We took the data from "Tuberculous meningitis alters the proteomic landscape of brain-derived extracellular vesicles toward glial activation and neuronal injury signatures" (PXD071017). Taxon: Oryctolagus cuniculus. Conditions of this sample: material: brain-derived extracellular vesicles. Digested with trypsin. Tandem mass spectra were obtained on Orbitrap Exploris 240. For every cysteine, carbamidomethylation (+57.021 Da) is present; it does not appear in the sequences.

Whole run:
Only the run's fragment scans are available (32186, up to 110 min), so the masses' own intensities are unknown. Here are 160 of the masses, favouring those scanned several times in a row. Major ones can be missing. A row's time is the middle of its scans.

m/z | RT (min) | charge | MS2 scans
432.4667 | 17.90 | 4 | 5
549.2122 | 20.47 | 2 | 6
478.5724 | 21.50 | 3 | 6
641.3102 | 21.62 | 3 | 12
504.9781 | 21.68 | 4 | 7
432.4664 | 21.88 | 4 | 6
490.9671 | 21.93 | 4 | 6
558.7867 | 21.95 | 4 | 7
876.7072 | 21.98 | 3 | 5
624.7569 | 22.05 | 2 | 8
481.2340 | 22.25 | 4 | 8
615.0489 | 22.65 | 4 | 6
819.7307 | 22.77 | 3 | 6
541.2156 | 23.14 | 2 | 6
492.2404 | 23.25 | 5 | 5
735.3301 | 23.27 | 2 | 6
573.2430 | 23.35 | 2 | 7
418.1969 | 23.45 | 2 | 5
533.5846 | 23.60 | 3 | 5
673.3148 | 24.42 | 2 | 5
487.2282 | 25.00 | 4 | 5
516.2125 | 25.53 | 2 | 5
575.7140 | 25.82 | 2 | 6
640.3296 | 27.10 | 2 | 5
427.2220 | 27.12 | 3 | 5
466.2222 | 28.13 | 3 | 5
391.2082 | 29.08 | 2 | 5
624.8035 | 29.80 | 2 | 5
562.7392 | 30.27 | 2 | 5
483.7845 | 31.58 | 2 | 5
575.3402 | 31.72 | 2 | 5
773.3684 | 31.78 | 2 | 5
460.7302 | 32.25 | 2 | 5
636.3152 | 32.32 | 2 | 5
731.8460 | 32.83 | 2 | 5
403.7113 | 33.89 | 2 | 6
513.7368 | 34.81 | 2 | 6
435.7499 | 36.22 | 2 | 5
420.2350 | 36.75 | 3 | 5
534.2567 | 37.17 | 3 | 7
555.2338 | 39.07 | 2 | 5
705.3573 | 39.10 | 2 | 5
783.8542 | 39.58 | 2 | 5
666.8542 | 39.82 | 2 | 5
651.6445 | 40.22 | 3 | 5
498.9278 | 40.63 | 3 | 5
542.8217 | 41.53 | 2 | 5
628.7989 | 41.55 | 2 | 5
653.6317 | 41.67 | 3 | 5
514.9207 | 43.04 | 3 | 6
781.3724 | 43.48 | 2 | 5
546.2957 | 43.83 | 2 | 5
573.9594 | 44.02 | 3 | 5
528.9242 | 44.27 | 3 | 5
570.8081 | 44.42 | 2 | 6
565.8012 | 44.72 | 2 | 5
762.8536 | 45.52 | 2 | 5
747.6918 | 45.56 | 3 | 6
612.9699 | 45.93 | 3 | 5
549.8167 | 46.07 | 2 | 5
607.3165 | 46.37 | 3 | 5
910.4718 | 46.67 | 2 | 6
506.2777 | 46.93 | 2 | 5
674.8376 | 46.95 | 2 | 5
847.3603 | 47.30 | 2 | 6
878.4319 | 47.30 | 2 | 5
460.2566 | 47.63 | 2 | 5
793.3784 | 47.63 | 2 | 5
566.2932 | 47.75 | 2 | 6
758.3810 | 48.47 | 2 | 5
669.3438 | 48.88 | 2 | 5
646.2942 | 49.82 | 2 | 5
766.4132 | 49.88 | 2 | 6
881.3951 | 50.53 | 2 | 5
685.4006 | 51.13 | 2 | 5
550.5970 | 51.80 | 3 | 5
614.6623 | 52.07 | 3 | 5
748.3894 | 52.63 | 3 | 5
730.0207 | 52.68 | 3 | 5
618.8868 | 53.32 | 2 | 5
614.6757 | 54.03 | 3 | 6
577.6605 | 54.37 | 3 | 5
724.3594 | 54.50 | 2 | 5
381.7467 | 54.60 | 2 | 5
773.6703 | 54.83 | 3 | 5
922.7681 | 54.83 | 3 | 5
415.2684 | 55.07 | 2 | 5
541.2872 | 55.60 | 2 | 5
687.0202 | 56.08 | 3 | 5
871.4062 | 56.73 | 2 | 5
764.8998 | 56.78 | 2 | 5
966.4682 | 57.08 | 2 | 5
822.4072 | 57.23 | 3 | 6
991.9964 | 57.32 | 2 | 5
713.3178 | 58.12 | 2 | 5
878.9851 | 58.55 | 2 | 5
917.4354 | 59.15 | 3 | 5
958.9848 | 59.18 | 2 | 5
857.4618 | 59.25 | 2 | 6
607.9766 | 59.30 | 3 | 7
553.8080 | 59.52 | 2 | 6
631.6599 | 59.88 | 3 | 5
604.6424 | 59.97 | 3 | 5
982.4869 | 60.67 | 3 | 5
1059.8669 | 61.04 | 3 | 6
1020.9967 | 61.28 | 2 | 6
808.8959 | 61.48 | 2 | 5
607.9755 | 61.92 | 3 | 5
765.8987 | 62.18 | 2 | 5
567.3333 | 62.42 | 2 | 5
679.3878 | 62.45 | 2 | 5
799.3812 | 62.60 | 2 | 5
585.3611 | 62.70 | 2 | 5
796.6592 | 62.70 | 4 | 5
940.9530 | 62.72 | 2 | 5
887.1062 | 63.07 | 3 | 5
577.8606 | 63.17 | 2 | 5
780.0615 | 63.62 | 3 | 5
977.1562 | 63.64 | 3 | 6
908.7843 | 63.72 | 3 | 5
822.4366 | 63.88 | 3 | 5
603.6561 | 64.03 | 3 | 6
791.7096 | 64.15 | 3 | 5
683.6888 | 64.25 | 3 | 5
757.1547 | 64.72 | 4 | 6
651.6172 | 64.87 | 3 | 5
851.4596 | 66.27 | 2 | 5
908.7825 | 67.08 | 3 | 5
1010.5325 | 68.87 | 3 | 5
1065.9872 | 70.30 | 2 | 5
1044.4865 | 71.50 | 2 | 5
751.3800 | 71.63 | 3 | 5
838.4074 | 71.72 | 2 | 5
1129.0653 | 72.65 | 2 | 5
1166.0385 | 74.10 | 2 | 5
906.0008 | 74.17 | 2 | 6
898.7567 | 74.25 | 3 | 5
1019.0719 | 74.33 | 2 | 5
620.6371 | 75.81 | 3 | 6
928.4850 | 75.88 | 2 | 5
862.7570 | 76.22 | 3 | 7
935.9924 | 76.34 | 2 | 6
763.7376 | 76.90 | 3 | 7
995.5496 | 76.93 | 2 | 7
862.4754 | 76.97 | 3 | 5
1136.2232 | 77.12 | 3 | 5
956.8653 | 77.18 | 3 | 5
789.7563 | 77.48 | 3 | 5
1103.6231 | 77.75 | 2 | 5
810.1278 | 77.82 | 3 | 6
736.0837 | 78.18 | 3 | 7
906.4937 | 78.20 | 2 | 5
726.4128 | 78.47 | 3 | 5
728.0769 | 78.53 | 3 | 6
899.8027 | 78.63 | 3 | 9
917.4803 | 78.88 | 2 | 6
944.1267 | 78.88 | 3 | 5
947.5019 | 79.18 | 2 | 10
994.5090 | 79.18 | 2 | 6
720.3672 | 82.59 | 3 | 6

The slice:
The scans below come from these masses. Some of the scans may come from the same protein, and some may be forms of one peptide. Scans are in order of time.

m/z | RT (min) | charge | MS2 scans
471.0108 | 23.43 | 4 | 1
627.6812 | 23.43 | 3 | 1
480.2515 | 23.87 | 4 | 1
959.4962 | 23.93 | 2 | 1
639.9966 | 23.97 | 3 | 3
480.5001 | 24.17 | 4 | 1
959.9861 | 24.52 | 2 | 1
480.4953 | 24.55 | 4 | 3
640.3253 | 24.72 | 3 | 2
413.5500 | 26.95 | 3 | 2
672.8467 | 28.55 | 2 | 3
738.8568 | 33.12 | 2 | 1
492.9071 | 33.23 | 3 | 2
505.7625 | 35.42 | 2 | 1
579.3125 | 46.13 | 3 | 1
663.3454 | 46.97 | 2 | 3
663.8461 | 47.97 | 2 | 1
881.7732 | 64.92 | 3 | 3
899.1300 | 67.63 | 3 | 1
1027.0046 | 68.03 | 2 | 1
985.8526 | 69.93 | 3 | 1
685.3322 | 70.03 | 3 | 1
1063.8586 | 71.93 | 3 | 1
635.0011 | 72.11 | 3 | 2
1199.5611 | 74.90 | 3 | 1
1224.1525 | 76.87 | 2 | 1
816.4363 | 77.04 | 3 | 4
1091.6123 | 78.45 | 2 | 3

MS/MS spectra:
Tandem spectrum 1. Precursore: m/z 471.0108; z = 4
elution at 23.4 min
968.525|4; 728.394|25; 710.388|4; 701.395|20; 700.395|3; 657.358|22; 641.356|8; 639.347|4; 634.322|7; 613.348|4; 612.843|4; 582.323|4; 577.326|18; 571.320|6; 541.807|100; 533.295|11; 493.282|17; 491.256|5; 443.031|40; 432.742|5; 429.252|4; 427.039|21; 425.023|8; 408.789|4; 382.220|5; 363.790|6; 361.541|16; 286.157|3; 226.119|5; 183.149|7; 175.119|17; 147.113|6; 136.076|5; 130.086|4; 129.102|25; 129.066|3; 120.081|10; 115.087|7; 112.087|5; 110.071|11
Identified fragments: 175.119: y1 +R, 491.256: y4 +STQ, 701.395: y6 +PI, 429.252: y7²⁺ +R, 493.282: y8²⁺ +Q, 541.807: y9²⁺ +P, 361.541: y9³⁺, 577.326: y10²⁺ +A, 612.843: y11²⁺ +A, 641.356: y12²⁺ +G, 657.358: b7, 728.394: b8 +A, 639.347: b13²⁺, 968.525: y8-NH3, 533.295: y9-NH3²⁺, 582.323: b6-H2O, 710.388: b8-H2O, 700.395: a8, 129.066: int(GA), 226.119: int(PQ), 382.220: int(PQR), 112.087: immonium R-NH3, 613.348: y11²⁺ iso1
Peptide matches:
1. KPLSSSGAAPQRPISTQR, probability 99%
Source protein: Microtubule-associated protein RP/EB family member 1 (MAPRE1, G1U949)

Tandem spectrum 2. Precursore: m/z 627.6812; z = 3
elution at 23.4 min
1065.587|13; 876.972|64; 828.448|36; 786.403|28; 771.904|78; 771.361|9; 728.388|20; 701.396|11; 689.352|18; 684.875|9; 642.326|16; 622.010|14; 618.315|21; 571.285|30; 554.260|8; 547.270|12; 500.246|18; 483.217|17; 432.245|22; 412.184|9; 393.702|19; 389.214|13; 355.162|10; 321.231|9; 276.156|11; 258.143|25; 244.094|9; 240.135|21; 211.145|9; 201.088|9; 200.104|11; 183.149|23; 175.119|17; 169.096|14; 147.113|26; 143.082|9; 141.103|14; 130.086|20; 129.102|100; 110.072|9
Same neutral mass as scan 1, in a different charge state and at about the same time. The peaks in common include scan 1's b8, y1 and y6.
Identified fragments: 175.119: y1 +R, 701.396: y6, 684.875: y13²⁺, 771.904: y15²⁺ +SS, 828.448: y16²⁺ +L, 876.972: y17²⁺ +P, 728.388: b8, 1065.587: y9-NH3, 321.231: b3-H2O, 622.010: precursor-NH3³⁺, 200.104: int(GAA), 240.135: int(AAP)
Peptide matches:
1. KPLSSSGAAPQRPISTQR, probability 90%
Source protein: Microtubule-associated protein RP/EB family member 1 (MAPRE1, G1U949)

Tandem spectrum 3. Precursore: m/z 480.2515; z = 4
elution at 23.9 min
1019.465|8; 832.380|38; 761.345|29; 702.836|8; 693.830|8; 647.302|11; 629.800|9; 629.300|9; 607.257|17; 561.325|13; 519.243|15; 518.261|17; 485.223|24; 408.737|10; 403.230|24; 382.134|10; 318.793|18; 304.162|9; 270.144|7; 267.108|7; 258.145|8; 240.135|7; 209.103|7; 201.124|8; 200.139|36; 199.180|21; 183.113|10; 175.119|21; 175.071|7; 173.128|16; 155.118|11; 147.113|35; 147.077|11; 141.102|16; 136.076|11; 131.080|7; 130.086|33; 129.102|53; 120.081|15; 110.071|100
Identified fragments: 147.113: y1 +K, 519.243: y5, 1019.465: y9, 702.836: y12²⁺ +EQK, 129.102: y1-H2O, 130.086: y1-NH3, 258.145: y2-H2O, 629.300: y11-H2O²⁺, 629.800: y11-NH3²⁺, 693.830: y12-H2O²⁺, 199.180: a2
Peptide matches:
1. IISSIEQKEENKGGEEK, probability 90%
Source protein: 14-3-3 protein epsilon (YWHAE, G1T7R2)
Probable second peptide in the scan: NIDEHANEDVER, 3+, precursor 480.88. Ions: 175.119: y1, 304.162: y2, 403.230: y3, 518.261: y4, 647.302: y5, 761.345: y6, 832.380: y7

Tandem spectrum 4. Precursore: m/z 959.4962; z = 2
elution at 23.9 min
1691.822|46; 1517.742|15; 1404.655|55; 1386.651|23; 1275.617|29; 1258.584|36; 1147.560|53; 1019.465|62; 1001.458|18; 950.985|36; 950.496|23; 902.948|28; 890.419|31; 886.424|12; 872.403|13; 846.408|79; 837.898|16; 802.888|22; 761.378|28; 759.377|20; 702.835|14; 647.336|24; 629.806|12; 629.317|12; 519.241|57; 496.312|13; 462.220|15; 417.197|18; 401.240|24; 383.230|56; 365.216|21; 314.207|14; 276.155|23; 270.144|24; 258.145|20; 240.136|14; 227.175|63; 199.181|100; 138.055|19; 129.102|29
The same neutral mass as scan 3, in a different charge state and at about the same time. Recurring here: that scan's y5, y9 and y12²⁺.
Identified fragments: 276.155: y2 +EK, 462.220: y4 +GE, 519.241: y5 +G, 647.336: y6 +K, 761.378: y7 +N, 890.419: y8 +E, 1019.465: y9 +E, 1147.560: y10 +K, 1275.617: y11 +Q, 1404.655: y12 +E, 702.835: y12²⁺, 1517.742: y13 +I, 759.377: y13²⁺, 802.888: y14²⁺ +S, 1691.822: y15 +S, 846.408: y15²⁺, 902.948: y16²⁺ +I, 227.175: b2 +II, 314.207: b3 +S, 401.240: b4 +S, 129.102: y1-H2O, 258.145: y2-H2O, 872.403: y8-H2O, 1001.458: y9-H2O, 1258.584: y11-NH3, 1386.651: y12-H2O, 837.898: y15-NH3²⁺, 383.230: b4-H2O, 496.312: b5-H2O, 199.181: a2, 950.985: precursor-NH3²⁺, 417.197: int(SSIE)
Peptide matches:
1. IISSIEQKEENKGGEEK, probability 99%
Source protein: 14-3-3 protein epsilon (YWHAE, G1T7R2)

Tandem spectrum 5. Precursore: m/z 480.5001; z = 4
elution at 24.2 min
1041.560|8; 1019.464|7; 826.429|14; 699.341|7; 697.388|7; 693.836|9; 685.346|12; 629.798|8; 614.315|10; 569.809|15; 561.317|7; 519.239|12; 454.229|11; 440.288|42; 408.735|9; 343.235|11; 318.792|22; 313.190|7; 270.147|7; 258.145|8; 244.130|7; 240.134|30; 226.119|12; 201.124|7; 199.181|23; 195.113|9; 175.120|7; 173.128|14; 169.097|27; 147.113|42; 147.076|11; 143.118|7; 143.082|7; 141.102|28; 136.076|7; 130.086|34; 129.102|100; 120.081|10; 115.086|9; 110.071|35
Identified fragments: 147.113: y1 +K, 519.239: y5, 1019.464: y9, 129.102: y1-H2O, 130.086: y1-NH3, 258.145: y2-H2O, 629.798: y11-NH3²⁺, 693.836: y12-H2O²⁺, 199.181: a2
Peptide matches:
1. IISSIEQKEENKGGEEK selected as M+1, probability 60%
Source protein: 14-3-3 protein epsilon (YWHAE, G1T7R2), if the peptide is right

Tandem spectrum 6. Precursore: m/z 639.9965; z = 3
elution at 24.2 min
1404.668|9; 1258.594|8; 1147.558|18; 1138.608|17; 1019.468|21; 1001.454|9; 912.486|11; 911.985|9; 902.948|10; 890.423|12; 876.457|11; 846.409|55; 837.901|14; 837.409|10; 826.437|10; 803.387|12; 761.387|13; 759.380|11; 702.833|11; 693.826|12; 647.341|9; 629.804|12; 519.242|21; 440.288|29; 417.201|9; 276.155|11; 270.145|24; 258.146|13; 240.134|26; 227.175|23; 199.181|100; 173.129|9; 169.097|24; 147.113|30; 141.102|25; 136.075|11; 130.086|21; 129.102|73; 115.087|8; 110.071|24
The same neutral mass as scan 3, in a different charge state and at about the same time. The peaks in common include that scan's y1, y5, y9 and y12²⁺.
Identified fragments: 147.113: y1 +K, 276.155: y2 +E, 519.242: y5 +GGE, 647.341: y6 +K, 761.387: y7 +N, 890.423: y8 +E, 1019.468: y9 +E, 1147.558: y10 +K, 1404.668: y12 +EQ, 702.833: y12²⁺, 759.380: y13²⁺ +I, 846.409: y15²⁺ +SS, 902.948: y16²⁺ +I, 227.175: b2 +II, 129.102: y1-H2O, 130.086: y1-NH3, 258.146: y2-H2O, 1001.454: y9-H2O, 1258.594: y11-NH3, 629.804: y11-NH3²⁺, 693.826: y12-H2O²⁺, 837.409: y15-H2O²⁺, 837.901: y15-NH3²⁺, 199.181: a2, 417.201: int(SSIE)
Peptide matches:
1. IISSIEQKEENKGGEEK, probability 99%
Source protein: 14-3-3 protein epsilon (YWHAE, G1T7R2)

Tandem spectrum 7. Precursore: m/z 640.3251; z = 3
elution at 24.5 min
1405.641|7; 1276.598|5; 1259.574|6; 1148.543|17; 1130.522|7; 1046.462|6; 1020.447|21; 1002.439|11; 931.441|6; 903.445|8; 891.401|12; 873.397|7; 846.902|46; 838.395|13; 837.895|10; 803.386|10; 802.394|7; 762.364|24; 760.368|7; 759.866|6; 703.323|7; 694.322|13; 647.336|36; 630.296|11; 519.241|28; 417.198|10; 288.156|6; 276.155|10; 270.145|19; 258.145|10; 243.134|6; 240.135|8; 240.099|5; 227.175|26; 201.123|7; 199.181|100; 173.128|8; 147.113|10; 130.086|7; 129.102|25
Relative to scan 4, this peptide measures about 0.98 Da heavier. Shared peaks include that scan's b2, y2, y5 and y6. Moved by the same mass: scan 4's y7 to 762.364, y8 to 891.401, y9 to 1020.447, y10 to 1148.543, y11 to 1276.598.
Identified fragments: 147.113: y1 +K, 276.155: y2 +E, 519.241: y5 +GGE, 647.336: y6 +K, 762.364: y7 +N[Deamidated], 891.401: y8 +E, 1020.447: y9 +E, 1148.543: y10 +K, 1276.598: y11 +Q, 1405.641: y12 +E, 703.323: y12²⁺, 759.866: y13²⁺ +I, 803.386: y14²⁺ +S, 846.902: y15²⁺ +S, 903.445: y16²⁺ +I, 227.175: b2 +II, 129.102: y1-H2O, 130.086: y1-NH3, 258.145: y2-H2O, 873.397: y8-H2O, 1002.439: y9-H2O, 1130.522: y10-H2O, 1259.574: y11-NH3, 630.296: y11-NH3²⁺, 694.322: y12-H2O²⁺, 837.895: y15-H2O²⁺, 838.395: y15-NH3²⁺, 199.181: a2, 173.128: int(IS-CO), 201.123: int(IS), 243.134: int(IE), 270.145: int(ISS-H2O), 288.156: int(ISS), 417.198: int(SSIE), 760.368: y13²⁺ iso1
Peptide matches:
1. IISSIEQKEEN[Deamidated]KGGEEK, probability 99%
Source protein: 14-3-3 protein epsilon (YWHAE, G1T7R2)

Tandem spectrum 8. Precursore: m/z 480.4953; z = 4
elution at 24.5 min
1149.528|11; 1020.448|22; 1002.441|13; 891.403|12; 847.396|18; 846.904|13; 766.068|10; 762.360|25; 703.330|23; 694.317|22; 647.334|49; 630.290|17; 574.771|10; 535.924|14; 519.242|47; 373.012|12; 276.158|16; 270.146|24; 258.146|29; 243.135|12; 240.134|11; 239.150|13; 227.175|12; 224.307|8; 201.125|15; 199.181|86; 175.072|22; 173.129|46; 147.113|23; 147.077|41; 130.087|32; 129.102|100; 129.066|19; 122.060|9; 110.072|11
The same neutral mass as scan 7, in a different charge state and at about the same time. The peaks in common include scan 7's y2, y5, y6, y7, y8, y9, y12²⁺ and y15²⁺.
Identified fragments: 147.113: y1 +K, 276.158: y2 +E, 519.242: y5 +GGE, 647.334: y6 +K, 762.360: y7 +N[Deamidated], 891.403: y8 +E, 1020.448: y9 +E, 574.771: y10²⁺ +K, 703.330: y12²⁺ +EQ, 535.924: y14³⁺ +SI, 846.904: y15²⁺ +S, 227.175: b2 +II, 129.102: y1-H2O, 130.087: y1-NH3, 258.146: y2-H2O, 1002.441: y9-H2O, 630.290: y11-NH3²⁺, 694.317: y12-H2O²⁺, 199.181: a2, 147.077: int(SS-CO), 173.129: int(IS-CO), 175.072: int(SS), 201.125: int(IS), 243.135: int(IE)
Peptide matches:
1. IISSIEQKEEN[Deamidated]KGGEEK, probability 99%
Source protein: 14-3-3 protein epsilon (YWHAE, G1T7R2)

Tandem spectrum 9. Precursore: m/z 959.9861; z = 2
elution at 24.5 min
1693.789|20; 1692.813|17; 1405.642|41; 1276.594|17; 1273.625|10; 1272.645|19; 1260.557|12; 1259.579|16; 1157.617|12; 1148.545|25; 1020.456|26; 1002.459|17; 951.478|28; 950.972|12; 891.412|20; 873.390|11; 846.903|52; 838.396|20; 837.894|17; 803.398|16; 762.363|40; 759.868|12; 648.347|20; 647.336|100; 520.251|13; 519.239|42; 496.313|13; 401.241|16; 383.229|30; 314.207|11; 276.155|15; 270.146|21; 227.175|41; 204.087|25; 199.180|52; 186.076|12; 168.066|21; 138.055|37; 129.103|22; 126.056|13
The same neutral mass as scan 7, in a different charge state and at about the same time. Recurring here: that scan's y8, y9, y10, y11, y12, y13²⁺, y14²⁺ and y15²⁺.
Identified fragments: 276.155: y2 +EK, 519.239: y5 +GGE, 647.336: y6 +K, 762.363: y7 +N[Deamidated], 891.412: y8 +E, 1020.456: y9 +E, 1148.545: y10 +K, 1276.594: y11 +Q, 1405.642: y12 +E, 759.868: y13²⁺ +I, 803.398: y14²⁺ +S, 1692.813: y15 +S, 846.903: y15²⁺, 227.175: b2 +II, 314.207: b3 +S, 401.241: b4 +S, 1157.617: b10, 1272.645: b11 +N[Deamidated], 129.103: y1-H2O, 873.390: y8-H2O, 1259.579: y11-NH3, 837.894: y15-H2O²⁺, 838.396: y15-NH3²⁺, 383.229: b4-H2O, 496.313: b5-H2O, 199.180: a2, 950.972: precursor-H2O²⁺, 951.478: precursor-NH3²⁺
Peptide matches:
1. IISSIEQKEEN[Deamidated]KGGEEK, probability 99%
Source protein: 14-3-3 protein epsilon (YWHAE, G1T7R2)

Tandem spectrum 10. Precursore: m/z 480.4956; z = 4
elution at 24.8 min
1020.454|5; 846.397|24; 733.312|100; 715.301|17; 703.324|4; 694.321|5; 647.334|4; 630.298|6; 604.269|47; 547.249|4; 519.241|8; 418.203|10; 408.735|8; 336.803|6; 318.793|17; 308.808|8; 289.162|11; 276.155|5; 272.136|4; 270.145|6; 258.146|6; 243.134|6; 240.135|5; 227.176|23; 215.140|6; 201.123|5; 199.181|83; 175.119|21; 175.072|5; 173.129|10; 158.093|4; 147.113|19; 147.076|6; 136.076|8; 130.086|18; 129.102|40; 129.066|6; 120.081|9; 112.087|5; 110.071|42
Same neutral mass as scan 7, in a different charge state and at about the same time. Shared peaks include that scan's b2, y1, y2, y5, y6, y9 and y12²⁺.
Identified fragments: 147.113: y1 +K, 276.155: y2 +E, 519.241: y5 +GGE, 647.334: y6 +K, 1020.454: y9 +EEN[Deamidated], 703.324: y12²⁺ +EQK, 227.176: b2 +II, 129.102: y1-H2O, 130.086: y1-NH3, 258.146: y2-H2O, 694.321: y12-H2O²⁺, 199.181: a2
Peptide matches:
1. IISSIEQKEEN[Deamidated]KGGEEK, probability 80%
Source protein: 14-3-3 protein epsilon (YWHAE, G1T7R2), if the peptide is right

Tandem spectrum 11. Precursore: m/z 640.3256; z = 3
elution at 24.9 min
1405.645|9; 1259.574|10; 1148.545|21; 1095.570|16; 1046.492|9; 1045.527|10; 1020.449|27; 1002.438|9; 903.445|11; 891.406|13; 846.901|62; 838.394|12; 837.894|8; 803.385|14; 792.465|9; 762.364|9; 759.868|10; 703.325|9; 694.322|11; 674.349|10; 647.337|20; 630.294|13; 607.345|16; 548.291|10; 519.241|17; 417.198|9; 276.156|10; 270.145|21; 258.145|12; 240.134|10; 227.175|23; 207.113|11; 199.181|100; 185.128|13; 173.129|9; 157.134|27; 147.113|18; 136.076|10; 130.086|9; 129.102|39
Same precursor as scan 7 and at about the same time. Shared peaks include that scan's y9, y10, y12, y12²⁺, y13²⁺, y14²⁺, y15²⁺ and y16²⁺.
Identified fragments: 147.113: y1 +K, 276.156: y2 +E, 519.241: y5 +GGE, 647.337: y6 +K, 762.364: y7 +N[Deamidated], 891.406: y8 +E, 1020.449: y9 +E, 1148.545: y10 +K, 1405.645: y12 +EQ, 703.325: y12²⁺, 759.868: y13²⁺ +I, 803.385: y14²⁺ +S, 846.901: y15²⁺ +S, 903.445: y16²⁺ +I, 227.175: b2 +II, 129.102: y1-H2O, 130.086: y1-NH3, 258.145: y2-H2O, 1002.438: y9-H2O, 1259.574: y11-NH3, 630.294: y11-NH3²⁺, 694.322: y12-H2O²⁺, 837.894: y15-H2O²⁺, 838.394: y15-NH3²⁺, 199.181: a2, 417.198: int(SSIE)
Peptide matches:
1. IISSIEQKEEN[Deamidated]KGGEEK, probability 99%
Source protein: 14-3-3 protein epsilon (YWHAE, G1T7R2)

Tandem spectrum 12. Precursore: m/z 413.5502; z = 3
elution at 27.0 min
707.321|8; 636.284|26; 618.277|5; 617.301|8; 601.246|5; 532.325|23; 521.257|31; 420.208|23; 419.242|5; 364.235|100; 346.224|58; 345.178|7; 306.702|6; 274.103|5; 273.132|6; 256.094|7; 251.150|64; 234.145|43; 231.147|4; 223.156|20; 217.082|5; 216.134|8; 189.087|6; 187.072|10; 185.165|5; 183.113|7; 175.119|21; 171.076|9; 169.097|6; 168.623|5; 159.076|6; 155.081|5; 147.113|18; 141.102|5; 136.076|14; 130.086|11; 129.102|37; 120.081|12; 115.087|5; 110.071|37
Identified fragments: 147.113: y1 +K, 234.145: y2 +S, 420.208: y4 +GE, 521.257: y5 +T, 636.284: y6 +N[Deamidated], 707.321: y7 +A, 251.150: b2 +HL, 364.235: b3 +I, 231.147: b4²⁺ +P, 532.325: b5 +A, 129.102: y1-H2O, 130.086: y1-NH3, 216.134: y2-H2O, 345.178: y3-H2O, 618.277: y6-H2O, 346.224: b3-H2O, 223.156: a2, 141.102: int(PA-CO), 159.076: int(TG), 169.097: int(PA), 187.072: int(AN[Deamidated]), 189.087: int(N[Deamidated]T-CO), 217.082: int(N[Deamidated]T), 256.094: int(N[Deamidated]TG-H2O), 274.103: int(N[Deamidated]TG), 110.071: immonium H
Peptide matches:
1. HLIPAAN[Deamidated]TGESK, probability 99%
Source protein: 14-3-3 protein epsilon (YWHAE, G1T7R2)

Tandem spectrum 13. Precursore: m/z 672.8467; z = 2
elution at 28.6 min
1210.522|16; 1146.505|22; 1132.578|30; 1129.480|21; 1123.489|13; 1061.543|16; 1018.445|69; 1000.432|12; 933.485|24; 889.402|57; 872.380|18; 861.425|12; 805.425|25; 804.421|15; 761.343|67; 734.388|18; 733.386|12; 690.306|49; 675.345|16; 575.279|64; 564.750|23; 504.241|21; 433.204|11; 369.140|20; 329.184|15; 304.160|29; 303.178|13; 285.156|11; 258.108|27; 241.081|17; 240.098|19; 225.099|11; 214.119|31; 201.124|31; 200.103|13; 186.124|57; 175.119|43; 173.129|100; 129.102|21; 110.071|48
Identified fragments: 175.119: y1 +R, 303.178: y2 +Q, 733.386: y6, 804.421: y7 +A, 214.119: b2 +NV, 285.156: b3 +A, 186.124: a2
Peptide matches:
1. NVAQQASLTEQR, probability 99%
Source protein: Rap1 GTPase-GDP dissociation stimulator 1 (RAP1GDS1, G1TBU8)
Probable second peptide in the scan: SLQEQADAAEER, 2+, precursor 673.81. Ions: 201.124: b2, 304.160: y2, 329.184: b3, 433.204: y3, 504.241: y4, 575.279: y5, 690.306: y6, 761.343: y7, 889.402: y8, 1018.445: y9, 1146.505: y10

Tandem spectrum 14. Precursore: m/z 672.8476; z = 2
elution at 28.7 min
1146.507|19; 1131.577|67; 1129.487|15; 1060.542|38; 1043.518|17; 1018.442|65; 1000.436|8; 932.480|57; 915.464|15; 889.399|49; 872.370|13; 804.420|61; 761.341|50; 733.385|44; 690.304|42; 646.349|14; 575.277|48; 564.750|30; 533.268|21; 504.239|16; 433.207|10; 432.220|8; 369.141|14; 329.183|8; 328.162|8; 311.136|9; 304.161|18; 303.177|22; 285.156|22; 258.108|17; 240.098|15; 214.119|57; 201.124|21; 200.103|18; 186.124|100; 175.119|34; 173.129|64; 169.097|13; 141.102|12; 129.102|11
The same precursor as scan 13 and at about the same time. The peaks in common include scan 13's b2, b3, y1, y2, y6 and y7.
Identified fragments: 175.119: y1 +R, 303.177: y2 +Q, 432.220: y3 +E, 533.268: y4 +T, 646.349: y5 +L, 733.385: y6 +S, 804.420: y7 +A, 932.480: y8 +Q, 1060.542: y9 +Q, 1131.577: y10 +A, 214.119: b2 +NV, 285.156: b3 +A, 1043.518: y9-NH3, 186.124: a2, 200.103: int(AQ), 240.098: int(EQ-H2O), 258.108: int(EQ), 328.162: int(AQQ)
Peptide matches:
1. NVAQQASLTEQR, probability 99%
Source protein: Rap1 GTPase-GDP dissociation stimulator 1 (RAP1GDS1, G1TBU8)
Probable second peptide in the scan: SLQEQADAAEER, 2+, precursor 673.81. Ions: 201.124: b2, 304.161: y2, 329.183: b3, 433.207: y3, 504.239: y4, 575.277: y5, 690.304: y6, 761.341: y7, 889.399: y8, 1018.442: y9, 1146.507: y10

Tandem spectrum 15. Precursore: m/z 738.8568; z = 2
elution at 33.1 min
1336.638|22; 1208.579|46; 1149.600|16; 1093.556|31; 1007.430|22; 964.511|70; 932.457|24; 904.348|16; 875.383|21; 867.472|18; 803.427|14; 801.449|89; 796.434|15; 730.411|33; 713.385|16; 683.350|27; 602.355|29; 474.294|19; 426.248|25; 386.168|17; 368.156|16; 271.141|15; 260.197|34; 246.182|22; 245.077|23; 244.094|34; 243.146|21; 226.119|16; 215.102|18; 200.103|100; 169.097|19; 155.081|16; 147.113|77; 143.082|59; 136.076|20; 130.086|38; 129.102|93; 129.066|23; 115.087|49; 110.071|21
Identified fragments: 147.113: y1 +K, 260.197: y2 +L, 932.457: y8, 215.102: b2 +VD, 904.348: b8, 129.102: y1-H2O, 130.086: y1-NH3
Peptide matches:
1. VDSDKEDDIAELK, probability 99%
Source protein: Rap1 GTPase-GDP dissociation stimulator 1 (RAP1GDS1, G1TBU8)

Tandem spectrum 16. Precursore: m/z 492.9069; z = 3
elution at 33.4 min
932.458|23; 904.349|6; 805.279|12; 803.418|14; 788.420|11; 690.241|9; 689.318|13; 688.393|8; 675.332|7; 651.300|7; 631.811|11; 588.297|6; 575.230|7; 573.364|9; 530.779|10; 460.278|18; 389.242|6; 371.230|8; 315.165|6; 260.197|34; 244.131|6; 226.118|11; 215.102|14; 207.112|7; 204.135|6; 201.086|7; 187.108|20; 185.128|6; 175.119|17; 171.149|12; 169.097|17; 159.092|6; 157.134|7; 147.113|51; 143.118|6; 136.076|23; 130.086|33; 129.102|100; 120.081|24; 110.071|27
The same neutral mass as scan 15, in a different charge state and at about the same time. The peaks in common include that scan's b2, b8, y1, y2 and y8.
Identified fragments: 147.113: y1 +K, 260.197: y2 +L, 389.242: y3 +E, 460.278: y4 +A, 573.364: y5 +I, 688.393: y6 +D, 803.418: y7 +D, 932.458: y8 +E, 530.779: y9²⁺ +K, 588.297: y10²⁺ +D, 631.811: y11²⁺ +S, 689.318: y12²⁺ +D, 215.102: b2 +VD, 904.349: b8, 129.102: y1-H2O, 130.086: y1-NH3, 371.230: y3-H2O, 187.108: a2, 157.134: int(IA-CO), 185.128: int(IA), 201.086: int(AE), 244.131: int(DK)
Peptide matches:
1. VDSDKEDDIAELK, probability 99%
Source protein: Rap1 GTPase-GDP dissociation stimulator 1 (RAP1GDS1, G1TBU8)

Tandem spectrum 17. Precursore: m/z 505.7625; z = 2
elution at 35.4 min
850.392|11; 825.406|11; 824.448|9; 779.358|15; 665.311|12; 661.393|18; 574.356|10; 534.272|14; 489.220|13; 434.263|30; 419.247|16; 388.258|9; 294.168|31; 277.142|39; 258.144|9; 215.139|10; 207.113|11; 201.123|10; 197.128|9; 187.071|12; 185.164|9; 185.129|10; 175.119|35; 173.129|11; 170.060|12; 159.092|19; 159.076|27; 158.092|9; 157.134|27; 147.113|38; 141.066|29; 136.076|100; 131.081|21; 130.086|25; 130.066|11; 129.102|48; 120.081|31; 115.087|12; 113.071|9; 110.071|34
Identified fragments: 147.113: y1 +K, 388.258: y3 +LQ, 574.356: y5 +SV, 661.393: y6 +S, 824.448: y7 +Y, 187.071: b2 +AD, 129.102: y1-H2O, 130.086: y1-NH3, 258.144: y2-NH3, 159.076: a2, 136.076: immonium Y
Peptide matches:
1. ADYSSVLQK, probability 99%
Source protein: Formin binding protein 1 (FNBP1, A0A5F9DBR4)
Probable second peptide in the scan: ASANMDLMR, 2+, precursor 504.73. Ions: 175.119: y1, 419.247: y3, 534.272: y4, 665.311: y5, 779.358: y6, 850.392: y7

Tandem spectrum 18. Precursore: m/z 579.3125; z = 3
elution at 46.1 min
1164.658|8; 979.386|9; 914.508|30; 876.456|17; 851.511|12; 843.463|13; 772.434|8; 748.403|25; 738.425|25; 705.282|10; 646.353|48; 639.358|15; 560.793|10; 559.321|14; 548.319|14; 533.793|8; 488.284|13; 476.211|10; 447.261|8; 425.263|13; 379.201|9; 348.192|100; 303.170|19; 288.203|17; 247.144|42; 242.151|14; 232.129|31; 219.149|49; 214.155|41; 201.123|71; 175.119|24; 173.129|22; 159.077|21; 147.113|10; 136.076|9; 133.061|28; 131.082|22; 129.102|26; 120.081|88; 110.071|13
Identified fragments: 175.119: y1 +R, 288.203: y2 +L, 425.263: y3 +H, 639.358: y5 +VD, 738.425: y6 +V, 851.511: y7 +I, 1164.658: y11, 159.077: b2 +SA, 131.082: a2, 110.071: immonium H
Peptide matches:
1. SAVDQAGGAQIVVDHLR, probability 90%
Source protein: Rap1 GTPase-GDP dissociation stimulator 1 (RAP1GDS1, G1TBU8)

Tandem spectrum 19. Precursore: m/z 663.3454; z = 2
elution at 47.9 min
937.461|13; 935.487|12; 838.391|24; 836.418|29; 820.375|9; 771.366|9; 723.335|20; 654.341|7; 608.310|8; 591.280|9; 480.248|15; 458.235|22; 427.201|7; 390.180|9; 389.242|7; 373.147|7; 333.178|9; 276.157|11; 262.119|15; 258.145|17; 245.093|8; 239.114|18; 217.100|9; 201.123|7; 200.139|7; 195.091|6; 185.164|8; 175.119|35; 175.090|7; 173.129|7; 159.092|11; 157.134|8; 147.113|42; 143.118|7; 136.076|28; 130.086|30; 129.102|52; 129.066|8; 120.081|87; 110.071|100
Identified fragments: 147.113: y1 +K, 276.157: y2 +E, 389.242: y3 +L, 239.114: b2 +HT, 838.391: b7, 937.461: b8 +V, 129.102: y1-H2O, 130.086: y1-NH3, 258.145: y2-H2O, 820.375: b7-H2O, 654.341: precursor-H2O²⁺, 110.071: immonium H, 159.092: immonium W
Peptide matches:
1. HTQWGIDVLEK, probability 99%
Source protein: Formin binding protein 1 (FNBP1, A0A5F9DBR4)

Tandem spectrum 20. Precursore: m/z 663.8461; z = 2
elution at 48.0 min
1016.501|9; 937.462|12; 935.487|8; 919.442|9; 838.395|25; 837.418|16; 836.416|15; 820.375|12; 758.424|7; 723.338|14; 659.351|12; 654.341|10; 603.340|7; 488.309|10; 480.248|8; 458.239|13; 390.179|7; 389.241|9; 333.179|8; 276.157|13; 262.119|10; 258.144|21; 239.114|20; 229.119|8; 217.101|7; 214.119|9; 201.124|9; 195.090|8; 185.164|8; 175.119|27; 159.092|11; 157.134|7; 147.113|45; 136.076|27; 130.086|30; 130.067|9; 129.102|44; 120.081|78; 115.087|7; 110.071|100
Identified fragments: 147.113: y1 +K, 276.157: y2 +E, 389.241: y3 +L, 488.309: y4 +V, 603.340: y5 +D, 239.114: b2 +HT, 838.395: b7, 937.462: b8 +V, 129.102: y1-H2O, 130.086: y1-NH3, 258.144: y2-H2O, 820.375: b7-H2O, 919.442: b8-H2O, 654.341: precursor-H2O²⁺, 201.124: int(ID-CO), 229.119: int(ID), 110.071: immonium H, 159.092: immonium W
Peptide matches:
1. HTQWGIDVLEK selected as M+1, probability 99%
Source protein: Formin binding protein 1 (FNBP1, A0A5F9DBR4)

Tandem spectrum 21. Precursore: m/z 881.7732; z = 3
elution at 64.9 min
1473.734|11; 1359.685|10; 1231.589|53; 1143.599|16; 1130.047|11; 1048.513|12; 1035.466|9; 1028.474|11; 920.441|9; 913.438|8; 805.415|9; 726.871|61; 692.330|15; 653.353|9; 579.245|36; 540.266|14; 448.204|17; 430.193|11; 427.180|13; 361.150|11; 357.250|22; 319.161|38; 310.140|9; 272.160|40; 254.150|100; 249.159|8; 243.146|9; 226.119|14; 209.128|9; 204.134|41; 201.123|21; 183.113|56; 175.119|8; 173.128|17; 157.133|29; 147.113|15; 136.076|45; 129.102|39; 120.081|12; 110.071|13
Identified fragments: none made
Peptide matches: no confident match

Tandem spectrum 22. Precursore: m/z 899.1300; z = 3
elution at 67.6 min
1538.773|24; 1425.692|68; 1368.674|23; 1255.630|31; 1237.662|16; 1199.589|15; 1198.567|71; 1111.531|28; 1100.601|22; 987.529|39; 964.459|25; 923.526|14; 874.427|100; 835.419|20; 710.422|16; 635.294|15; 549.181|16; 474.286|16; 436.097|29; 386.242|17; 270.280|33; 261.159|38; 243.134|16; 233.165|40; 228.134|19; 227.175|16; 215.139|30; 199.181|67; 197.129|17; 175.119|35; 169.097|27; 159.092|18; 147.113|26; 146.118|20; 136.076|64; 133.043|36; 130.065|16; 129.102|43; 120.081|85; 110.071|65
Identified fragments: 147.113: y1 +K, 635.294: y6, 874.427: y9 +PAA, 987.529: y10 +I, 1100.601: y11 +L, 1237.662: y12 +H, 227.175: b2 +LI, 129.102: y1-H2O, 199.181: a2, 436.097: int(CCD), 549.181: int(ICCD), 110.071: immonium H, 133.043: immonium C(cam)
Peptide matches:
1. LICCDILDVLDKHLIPAANTGESK, probability 90%
Source protein: 14-3-3 protein epsilon (YWHAE, G1T7R2)

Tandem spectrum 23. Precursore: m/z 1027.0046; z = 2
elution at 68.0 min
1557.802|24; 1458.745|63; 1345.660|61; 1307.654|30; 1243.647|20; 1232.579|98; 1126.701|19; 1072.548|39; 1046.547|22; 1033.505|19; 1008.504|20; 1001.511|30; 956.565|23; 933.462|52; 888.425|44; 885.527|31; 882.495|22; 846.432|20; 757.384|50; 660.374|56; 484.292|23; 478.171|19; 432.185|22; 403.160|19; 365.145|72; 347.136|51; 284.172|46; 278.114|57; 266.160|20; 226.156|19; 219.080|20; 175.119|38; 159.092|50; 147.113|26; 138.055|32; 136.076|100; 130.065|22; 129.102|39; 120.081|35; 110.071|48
Identified fragments: 147.113: y1 +K, 284.172: y2 +H, 484.292: y4 +SL, 757.384: y7 +GSE, 888.425: y8 +M, 1001.511: y9 +L, 1072.548: y10 +A, 1232.579: y11 +C, 1345.660: y12 +I, 1458.745: y13 +L, 1557.802: y14 +V, 278.114: b2 +YN, 365.145: b3 +S, 129.102: y1-H2O, 266.160: y2-H2O, 347.136: b3-H2O, 478.171: b4-H2O, 219.080: int(SM), 110.071: immonium H, 136.076: immonium Y
Peptide matches:
1. YNSMVLICALMGSESLHK, probability 99%
Source protein: Rap1 GTPase-GDP dissociation stimulator 1 (RAP1GDS1, G1TBU8)

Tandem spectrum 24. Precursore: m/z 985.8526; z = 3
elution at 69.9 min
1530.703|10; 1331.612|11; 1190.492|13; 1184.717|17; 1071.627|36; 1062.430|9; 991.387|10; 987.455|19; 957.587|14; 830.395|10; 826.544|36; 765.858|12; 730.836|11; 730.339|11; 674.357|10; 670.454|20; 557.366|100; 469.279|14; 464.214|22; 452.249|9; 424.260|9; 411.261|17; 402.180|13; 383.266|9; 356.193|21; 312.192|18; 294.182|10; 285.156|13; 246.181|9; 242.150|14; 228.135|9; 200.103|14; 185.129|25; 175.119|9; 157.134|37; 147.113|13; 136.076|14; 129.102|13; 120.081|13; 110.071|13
Identified fragments: 147.113: y1 +K, 246.181: y2 +V, 557.366: y5 +PTL, 670.454: y6 +I, 826.544: y8 +GV, 957.587: y9 +M, 1071.627: y10 +N, 1184.717: y11 +I, 185.129: b2 +AL, 242.150: b3 +G, 356.193: b4 +N, 469.279: b5 +I, 1331.612: b12, 730.339: b13²⁺ +Q, 1530.703: b14 +A, 765.858: b14²⁺, 129.102: y1-H2O, 452.249: b5-NH3, 157.134: a2, 200.103: int(QA), 228.135: int(NI), 285.156: int(LGN), 294.182: int(IPT-H2O), 312.192: int(IPT), 402.180: int(NMGV), 411.261: int(VIPT), 110.071: immonium H, 136.076: immonium Y, 730.836: b13²⁺ iso1
Peptide matches:
1. ALGNICYDSHSLQAQLINMGVIPTLVK, probability 99%
Source protein: a variant or close relative of Rap1 GTPase-GDP dissociation stimulator 1 (RAP1GDS1, G1TBU8)

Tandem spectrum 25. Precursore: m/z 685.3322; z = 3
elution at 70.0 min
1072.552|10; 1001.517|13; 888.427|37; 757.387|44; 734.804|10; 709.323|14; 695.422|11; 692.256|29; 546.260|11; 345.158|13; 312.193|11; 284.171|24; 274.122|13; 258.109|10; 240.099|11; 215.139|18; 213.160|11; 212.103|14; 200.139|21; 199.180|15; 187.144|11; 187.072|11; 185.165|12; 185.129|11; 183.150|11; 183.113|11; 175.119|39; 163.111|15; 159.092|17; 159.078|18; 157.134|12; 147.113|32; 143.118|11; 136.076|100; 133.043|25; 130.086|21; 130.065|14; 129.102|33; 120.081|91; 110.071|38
Compared with scan 23, this peptide measures about 0.98 Da heavier. Recurring here: that scan's y1, y2, y7, y8, y9 and y10.
Identified fragments: 147.113: y1 +K, 284.171: y2 +H, 757.387: y7, 888.427: y8 +M, 1001.517: y9 +L, 1072.552: y10 +A, 709.323: b6, 129.102: y1-H2O, 130.086: y1-NH3, 345.158: int(ICA), 110.071: immonium H, 133.043: immonium C(cam), 136.076: immonium Y
Peptide matches:
1. YN[Deamidated]SMVLICALMGSESLHK, probability 85%
Source protein: Rap1 GTPase-GDP dissociation stimulator 1 (RAP1GDS1, G1TBU8)

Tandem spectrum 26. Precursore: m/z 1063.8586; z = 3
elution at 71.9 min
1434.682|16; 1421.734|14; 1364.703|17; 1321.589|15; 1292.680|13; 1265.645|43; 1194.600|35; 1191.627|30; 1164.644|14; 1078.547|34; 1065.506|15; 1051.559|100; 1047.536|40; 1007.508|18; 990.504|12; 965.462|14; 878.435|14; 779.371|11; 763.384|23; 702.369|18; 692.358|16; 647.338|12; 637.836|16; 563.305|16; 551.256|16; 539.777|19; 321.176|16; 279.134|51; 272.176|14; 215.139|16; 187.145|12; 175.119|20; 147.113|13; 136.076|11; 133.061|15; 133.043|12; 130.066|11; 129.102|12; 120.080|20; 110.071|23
Identified fragments: 147.113: y1 +K, 321.176: y3 +SS, 563.305: y5 +LE, 692.358: y6 +E, 763.384: y7 +A, 990.504: y9 +NL, 1047.536: y10 +G, 1194.600: y11 +F, 1265.645: y12 +A, 1364.703: y13 +V, 1007.508: b9, 1078.547: b10 +A, 539.777: b10²⁺, 1191.627: b11 +L, 1292.680: b12 +T, 1421.734: b13 +E, 129.102: y1-H2O, 637.836: b12-H2O²⁺, 702.369: b13-H2O²⁺, 187.145: int(LT-CO), 215.139: int(LT), 110.071: immonium H, 120.080: immonium F, 133.043: immonium C(cam)
Peptide matches:
1. LLGIHCQNAALTEMCLVAFGNLAELESSK, probability 99%
Source protein: Rap1 GTPase-GDP dissociation stimulator 1 (RAP1GDS1, G1TBU8)

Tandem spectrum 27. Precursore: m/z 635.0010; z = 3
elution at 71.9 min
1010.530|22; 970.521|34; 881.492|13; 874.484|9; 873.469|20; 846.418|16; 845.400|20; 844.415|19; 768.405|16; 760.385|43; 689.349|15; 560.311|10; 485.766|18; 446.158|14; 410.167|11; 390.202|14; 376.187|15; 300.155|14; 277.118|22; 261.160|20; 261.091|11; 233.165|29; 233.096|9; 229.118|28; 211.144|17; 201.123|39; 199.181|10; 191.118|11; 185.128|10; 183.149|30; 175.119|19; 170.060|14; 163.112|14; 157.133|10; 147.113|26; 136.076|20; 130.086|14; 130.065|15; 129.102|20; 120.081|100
Identified fragments: 147.113: y1 +K, 560.311: y5, 689.349: y6 +E, 760.385: y7 +A, 873.469: y8 +L, 970.521: y9 +P, 485.766: y9²⁺, 261.091: b2 +EM, 129.102: y1-H2O, 130.086: y1-NH3, 233.096: a2, 300.155: int(DAI), 376.187: int(FEV), 390.202: int(IFE), 120.081: immonium F
Peptide matches:
1. EMIFEVLAPLAENDAIK, probability 90%
Source protein: Rap1 GTPase-GDP dissociation stimulator 1 (RAP1GDS1, G1TBU8)

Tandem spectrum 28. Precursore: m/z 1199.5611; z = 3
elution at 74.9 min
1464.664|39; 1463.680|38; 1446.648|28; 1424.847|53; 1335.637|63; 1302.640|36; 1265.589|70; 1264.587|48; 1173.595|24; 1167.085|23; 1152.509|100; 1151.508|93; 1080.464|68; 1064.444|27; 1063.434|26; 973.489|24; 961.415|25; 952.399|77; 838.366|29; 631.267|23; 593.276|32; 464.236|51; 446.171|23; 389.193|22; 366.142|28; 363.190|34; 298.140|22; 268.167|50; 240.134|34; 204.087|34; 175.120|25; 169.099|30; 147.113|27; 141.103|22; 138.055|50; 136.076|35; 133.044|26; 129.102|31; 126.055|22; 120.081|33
Identified fragments: 147.113: y1 +K, 363.190: y3 +SE, 464.236: y4 +T, 593.276: y5 +E, 838.366: y7 +NM, 952.399: y8 +N, 1080.464: y9 +Q, 1151.508: y10 +A, 1264.587: y11 +L, 1335.637: y12 +A, 1463.680: y13 +Q, 973.489: b9, 1173.595: b11 +SL, 1302.640: b12 +E, 129.102: y1-H2O, 1063.434: y9-NH3, 1446.648: y13-NH3, 268.167: b3-H2O, 446.171: int(GCLD), 133.044: immonium C(cam), 1064.444: y9-NH3 iso1, 1152.509: y10 iso1, 1265.589: y11 iso1
Peptide matches:
1. ITAVDKTEDSLEGCLDCLLQALAQNNMETSEK, probability 90%
Source protein: Rap1 GTPase-GDP dissociation stimulator 1 (RAP1GDS1, G1TBU8)

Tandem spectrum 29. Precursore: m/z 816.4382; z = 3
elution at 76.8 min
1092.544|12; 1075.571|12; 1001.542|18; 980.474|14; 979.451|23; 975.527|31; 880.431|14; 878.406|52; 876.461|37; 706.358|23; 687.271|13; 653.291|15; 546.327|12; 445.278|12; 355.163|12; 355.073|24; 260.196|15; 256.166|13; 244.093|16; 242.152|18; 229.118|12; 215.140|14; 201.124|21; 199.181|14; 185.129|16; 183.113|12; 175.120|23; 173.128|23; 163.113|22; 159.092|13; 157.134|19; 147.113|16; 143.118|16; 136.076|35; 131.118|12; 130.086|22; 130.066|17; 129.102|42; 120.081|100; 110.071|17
Identified fragments: 147.113: y1 +K, 653.291: y6, 878.406: y8 +PQ, 979.451: y9 +T, 1092.544: y10 +L, 242.152: b2 +IQ, 129.102: y1-H2O, 130.086: y1-NH3, 201.124: y2-NH3, 120.081: immonium F
Peptide matches:
1. IQGSGILQLFANLLTPQSSCTAK, probability 90%
Source protein: Rap1 GTPase-GDP dissociation stimulator 1 (RAP1GDS1, G1TBU8)

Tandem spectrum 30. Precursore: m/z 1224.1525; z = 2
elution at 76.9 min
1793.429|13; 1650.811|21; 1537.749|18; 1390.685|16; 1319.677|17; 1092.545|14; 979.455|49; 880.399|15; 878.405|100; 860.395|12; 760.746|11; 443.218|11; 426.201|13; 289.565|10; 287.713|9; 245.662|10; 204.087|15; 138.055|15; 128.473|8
Same neutral mass as scan 29, at another charge and at about the same time. Recurring here: that scan's y8, y9 and y10.
Identified fragments: 878.405: y8, 979.455: y9 +T, 1092.545: y10 +L, 1319.677: y12 +NL, 1390.685: y13 +A, 1537.749: y14 +F, 443.218: b5, 860.395: y8-H2O, 426.201: b5-NH3
Peptide matches:
1. IQGSGILQLFANLLTPQSSCTAK, probability 90%
Source protein: Rap1 GTPase-GDP dissociation stimulator 1 (RAP1GDS1, G1TBU8)

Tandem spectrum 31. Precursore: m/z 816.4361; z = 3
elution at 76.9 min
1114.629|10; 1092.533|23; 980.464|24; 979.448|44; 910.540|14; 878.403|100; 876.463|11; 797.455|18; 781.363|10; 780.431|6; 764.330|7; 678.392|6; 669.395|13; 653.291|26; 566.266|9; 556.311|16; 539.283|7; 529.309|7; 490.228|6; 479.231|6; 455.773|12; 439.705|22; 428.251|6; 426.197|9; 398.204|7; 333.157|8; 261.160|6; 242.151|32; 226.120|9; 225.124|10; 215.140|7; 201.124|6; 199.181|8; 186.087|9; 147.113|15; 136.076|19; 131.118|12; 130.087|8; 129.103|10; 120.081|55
Same neutral mass as scan 30, in a different charge state and at about the same time. Shared peaks include that scan's y8, y9 and y10.
Identified fragments: 147.113: y1 +K, 479.231: y4 +CTA, 566.266: y5 +S, 653.291: y6 +S, 781.363: y7 +Q, 878.403: y8 +P, 439.705: y8²⁺, 979.448: y9 +T, 490.228: y9²⁺, 1092.533: y10 +L, 242.151: b2 +IQ, 556.311: b6, 669.395: b7 +L, 797.455: b8 +Q, 910.540: b9 +L, 129.103: y1-H2O, 130.087: y1-NH3, 201.124: y2-NH3, 764.330: y7-NH3, 225.124: b2-NH3, 426.197: b5-NH3, 539.283: b6-NH3, 780.431: b8-NH3, 186.087: int(QG), 215.140: int(LT), 226.120: int(PQ), 261.160: int(LF), 333.157: int(FAN), 120.081: immonium F
Peptide matches:
1. IQGSGILQLFANLLTPQSSCTAK, probability 99%
Source protein: Rap1 GTPase-GDP dissociation stimulator 1 (RAP1GDS1, G1TBU8)

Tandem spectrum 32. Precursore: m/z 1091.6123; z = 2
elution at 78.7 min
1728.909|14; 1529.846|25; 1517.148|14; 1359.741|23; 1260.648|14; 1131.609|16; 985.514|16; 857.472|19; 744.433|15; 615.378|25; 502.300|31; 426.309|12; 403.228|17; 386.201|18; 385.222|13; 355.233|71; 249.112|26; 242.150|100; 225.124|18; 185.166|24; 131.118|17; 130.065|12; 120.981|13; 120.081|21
Identified fragments: 403.228: y3 +QQK, 502.300: y4 +V, 615.378: y5 +I, 744.433: y6 +E, 1728.909: y15, 242.150: b2 +LQ, 355.233: b3 +L, 386.201: y3-NH3, 225.124: b2-NH3
Peptide matches:
1. LQLVEAGLVECLLEIVQQK, probability 90%
Source protein: Rap1 GTPase-GDP dissociation stimulator 1 (RAP1GDS1, G1TBU8)

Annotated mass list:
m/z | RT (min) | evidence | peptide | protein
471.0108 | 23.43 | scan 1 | KPLSSSGAAPQRPISTQR | MAPRE1
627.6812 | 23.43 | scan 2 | KPLSSSGAAPQRPISTQR | MAPRE1
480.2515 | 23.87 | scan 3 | IISSIEQKEENKGGEEK | YWHAE
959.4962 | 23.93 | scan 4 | IISSIEQKEENKGGEEK | YWHAE
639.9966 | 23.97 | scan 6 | IISSIEQKEENKGGEEK | YWHAE
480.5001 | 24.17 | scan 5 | IISSIEQKEENKGGEEK selected as M+1 (uncertain) | YWHAE, if the peptide is right
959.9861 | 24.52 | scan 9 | IISSIEQKEEN[Deamidated]KGGEEK | YWHAE
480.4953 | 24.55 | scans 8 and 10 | IISSIEQKEEN[Deamidated]KGGEEK | YWHAE
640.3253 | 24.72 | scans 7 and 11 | IISSIEQKEEN[Deamidated]KGGEEK | YWHAE
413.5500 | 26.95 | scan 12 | HLIPAAN[Deamidated]TGESK | YWHAE
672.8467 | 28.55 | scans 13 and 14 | NVAQQASLTEQR | RAP1GDS1
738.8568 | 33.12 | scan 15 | VDSDKEDDIAELK | RAP1GDS1
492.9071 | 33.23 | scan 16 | VDSDKEDDIAELK | RAP1GDS1
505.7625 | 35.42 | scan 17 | ADYSSVLQK | FNBP1
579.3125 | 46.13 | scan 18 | SAVDQAGGAQIVVDHLR | RAP1GDS1
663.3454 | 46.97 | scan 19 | HTQWGIDVLEK | FNBP1
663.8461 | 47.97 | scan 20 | HTQWGIDVLEK selected as M+1 | FNBP1
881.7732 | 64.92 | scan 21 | no label | -
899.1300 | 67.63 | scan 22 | LICCDILDVLDKHLIPAANTGESK | YWHAE
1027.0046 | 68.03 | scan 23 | YNSMVLICALMGSESLHK | RAP1GDS1
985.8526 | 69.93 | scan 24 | ALGNICYDSHSLQAQLINMGVIPTLVK | a variant or close relative of RAP1GDS1
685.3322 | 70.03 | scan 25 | YN[Deamidated]SMVLICALMGSESLHK | RAP1GDS1
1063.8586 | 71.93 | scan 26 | LLGIHCQNAALTEMCLVAFGNLAELESSK | RAP1GDS1
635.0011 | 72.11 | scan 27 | EMIFEVLAPLAENDAIK | RAP1GDS1
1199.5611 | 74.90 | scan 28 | ITAVDKTEDSLEGCLDCLLQALAQNNMETSEK | RAP1GDS1
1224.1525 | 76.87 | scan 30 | IQGSGILQLFANLLTPQSSCTAK | RAP1GDS1
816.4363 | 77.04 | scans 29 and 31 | IQGSGILQLFANLLTPQSSCTAK | RAP1GDS1
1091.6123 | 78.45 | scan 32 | LQLVEAGLVECLLEIVQQK | RAP1GDS1

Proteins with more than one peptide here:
- Scans 3, 4, 6, 7, 8, 9, 11, 12 and 22: 3 peptides of 14-3-3 protein epsilon (YWHAE, G1T7R2). These scans cover residues 62-78 and 95-118 of its 240 residues. Scans 5 and 10 may belong here too.
- Scans 13, 14, 15, 16, 18, 23, 24, 25, 26, 27, 28, 29, 30, 31 and 32: 10 peptides of Rap1 GTPase-GDP dissociation stimulator 1 (RAP1GDS1, G1TBU8) or of its close relatives.
- Scans 17, 19 and 20: 2 peptides of Formin binding protein 1 (FNBP1, A0A5F9DBR4). These scans cover residues 13-23 and 184-192 of its 664 residues.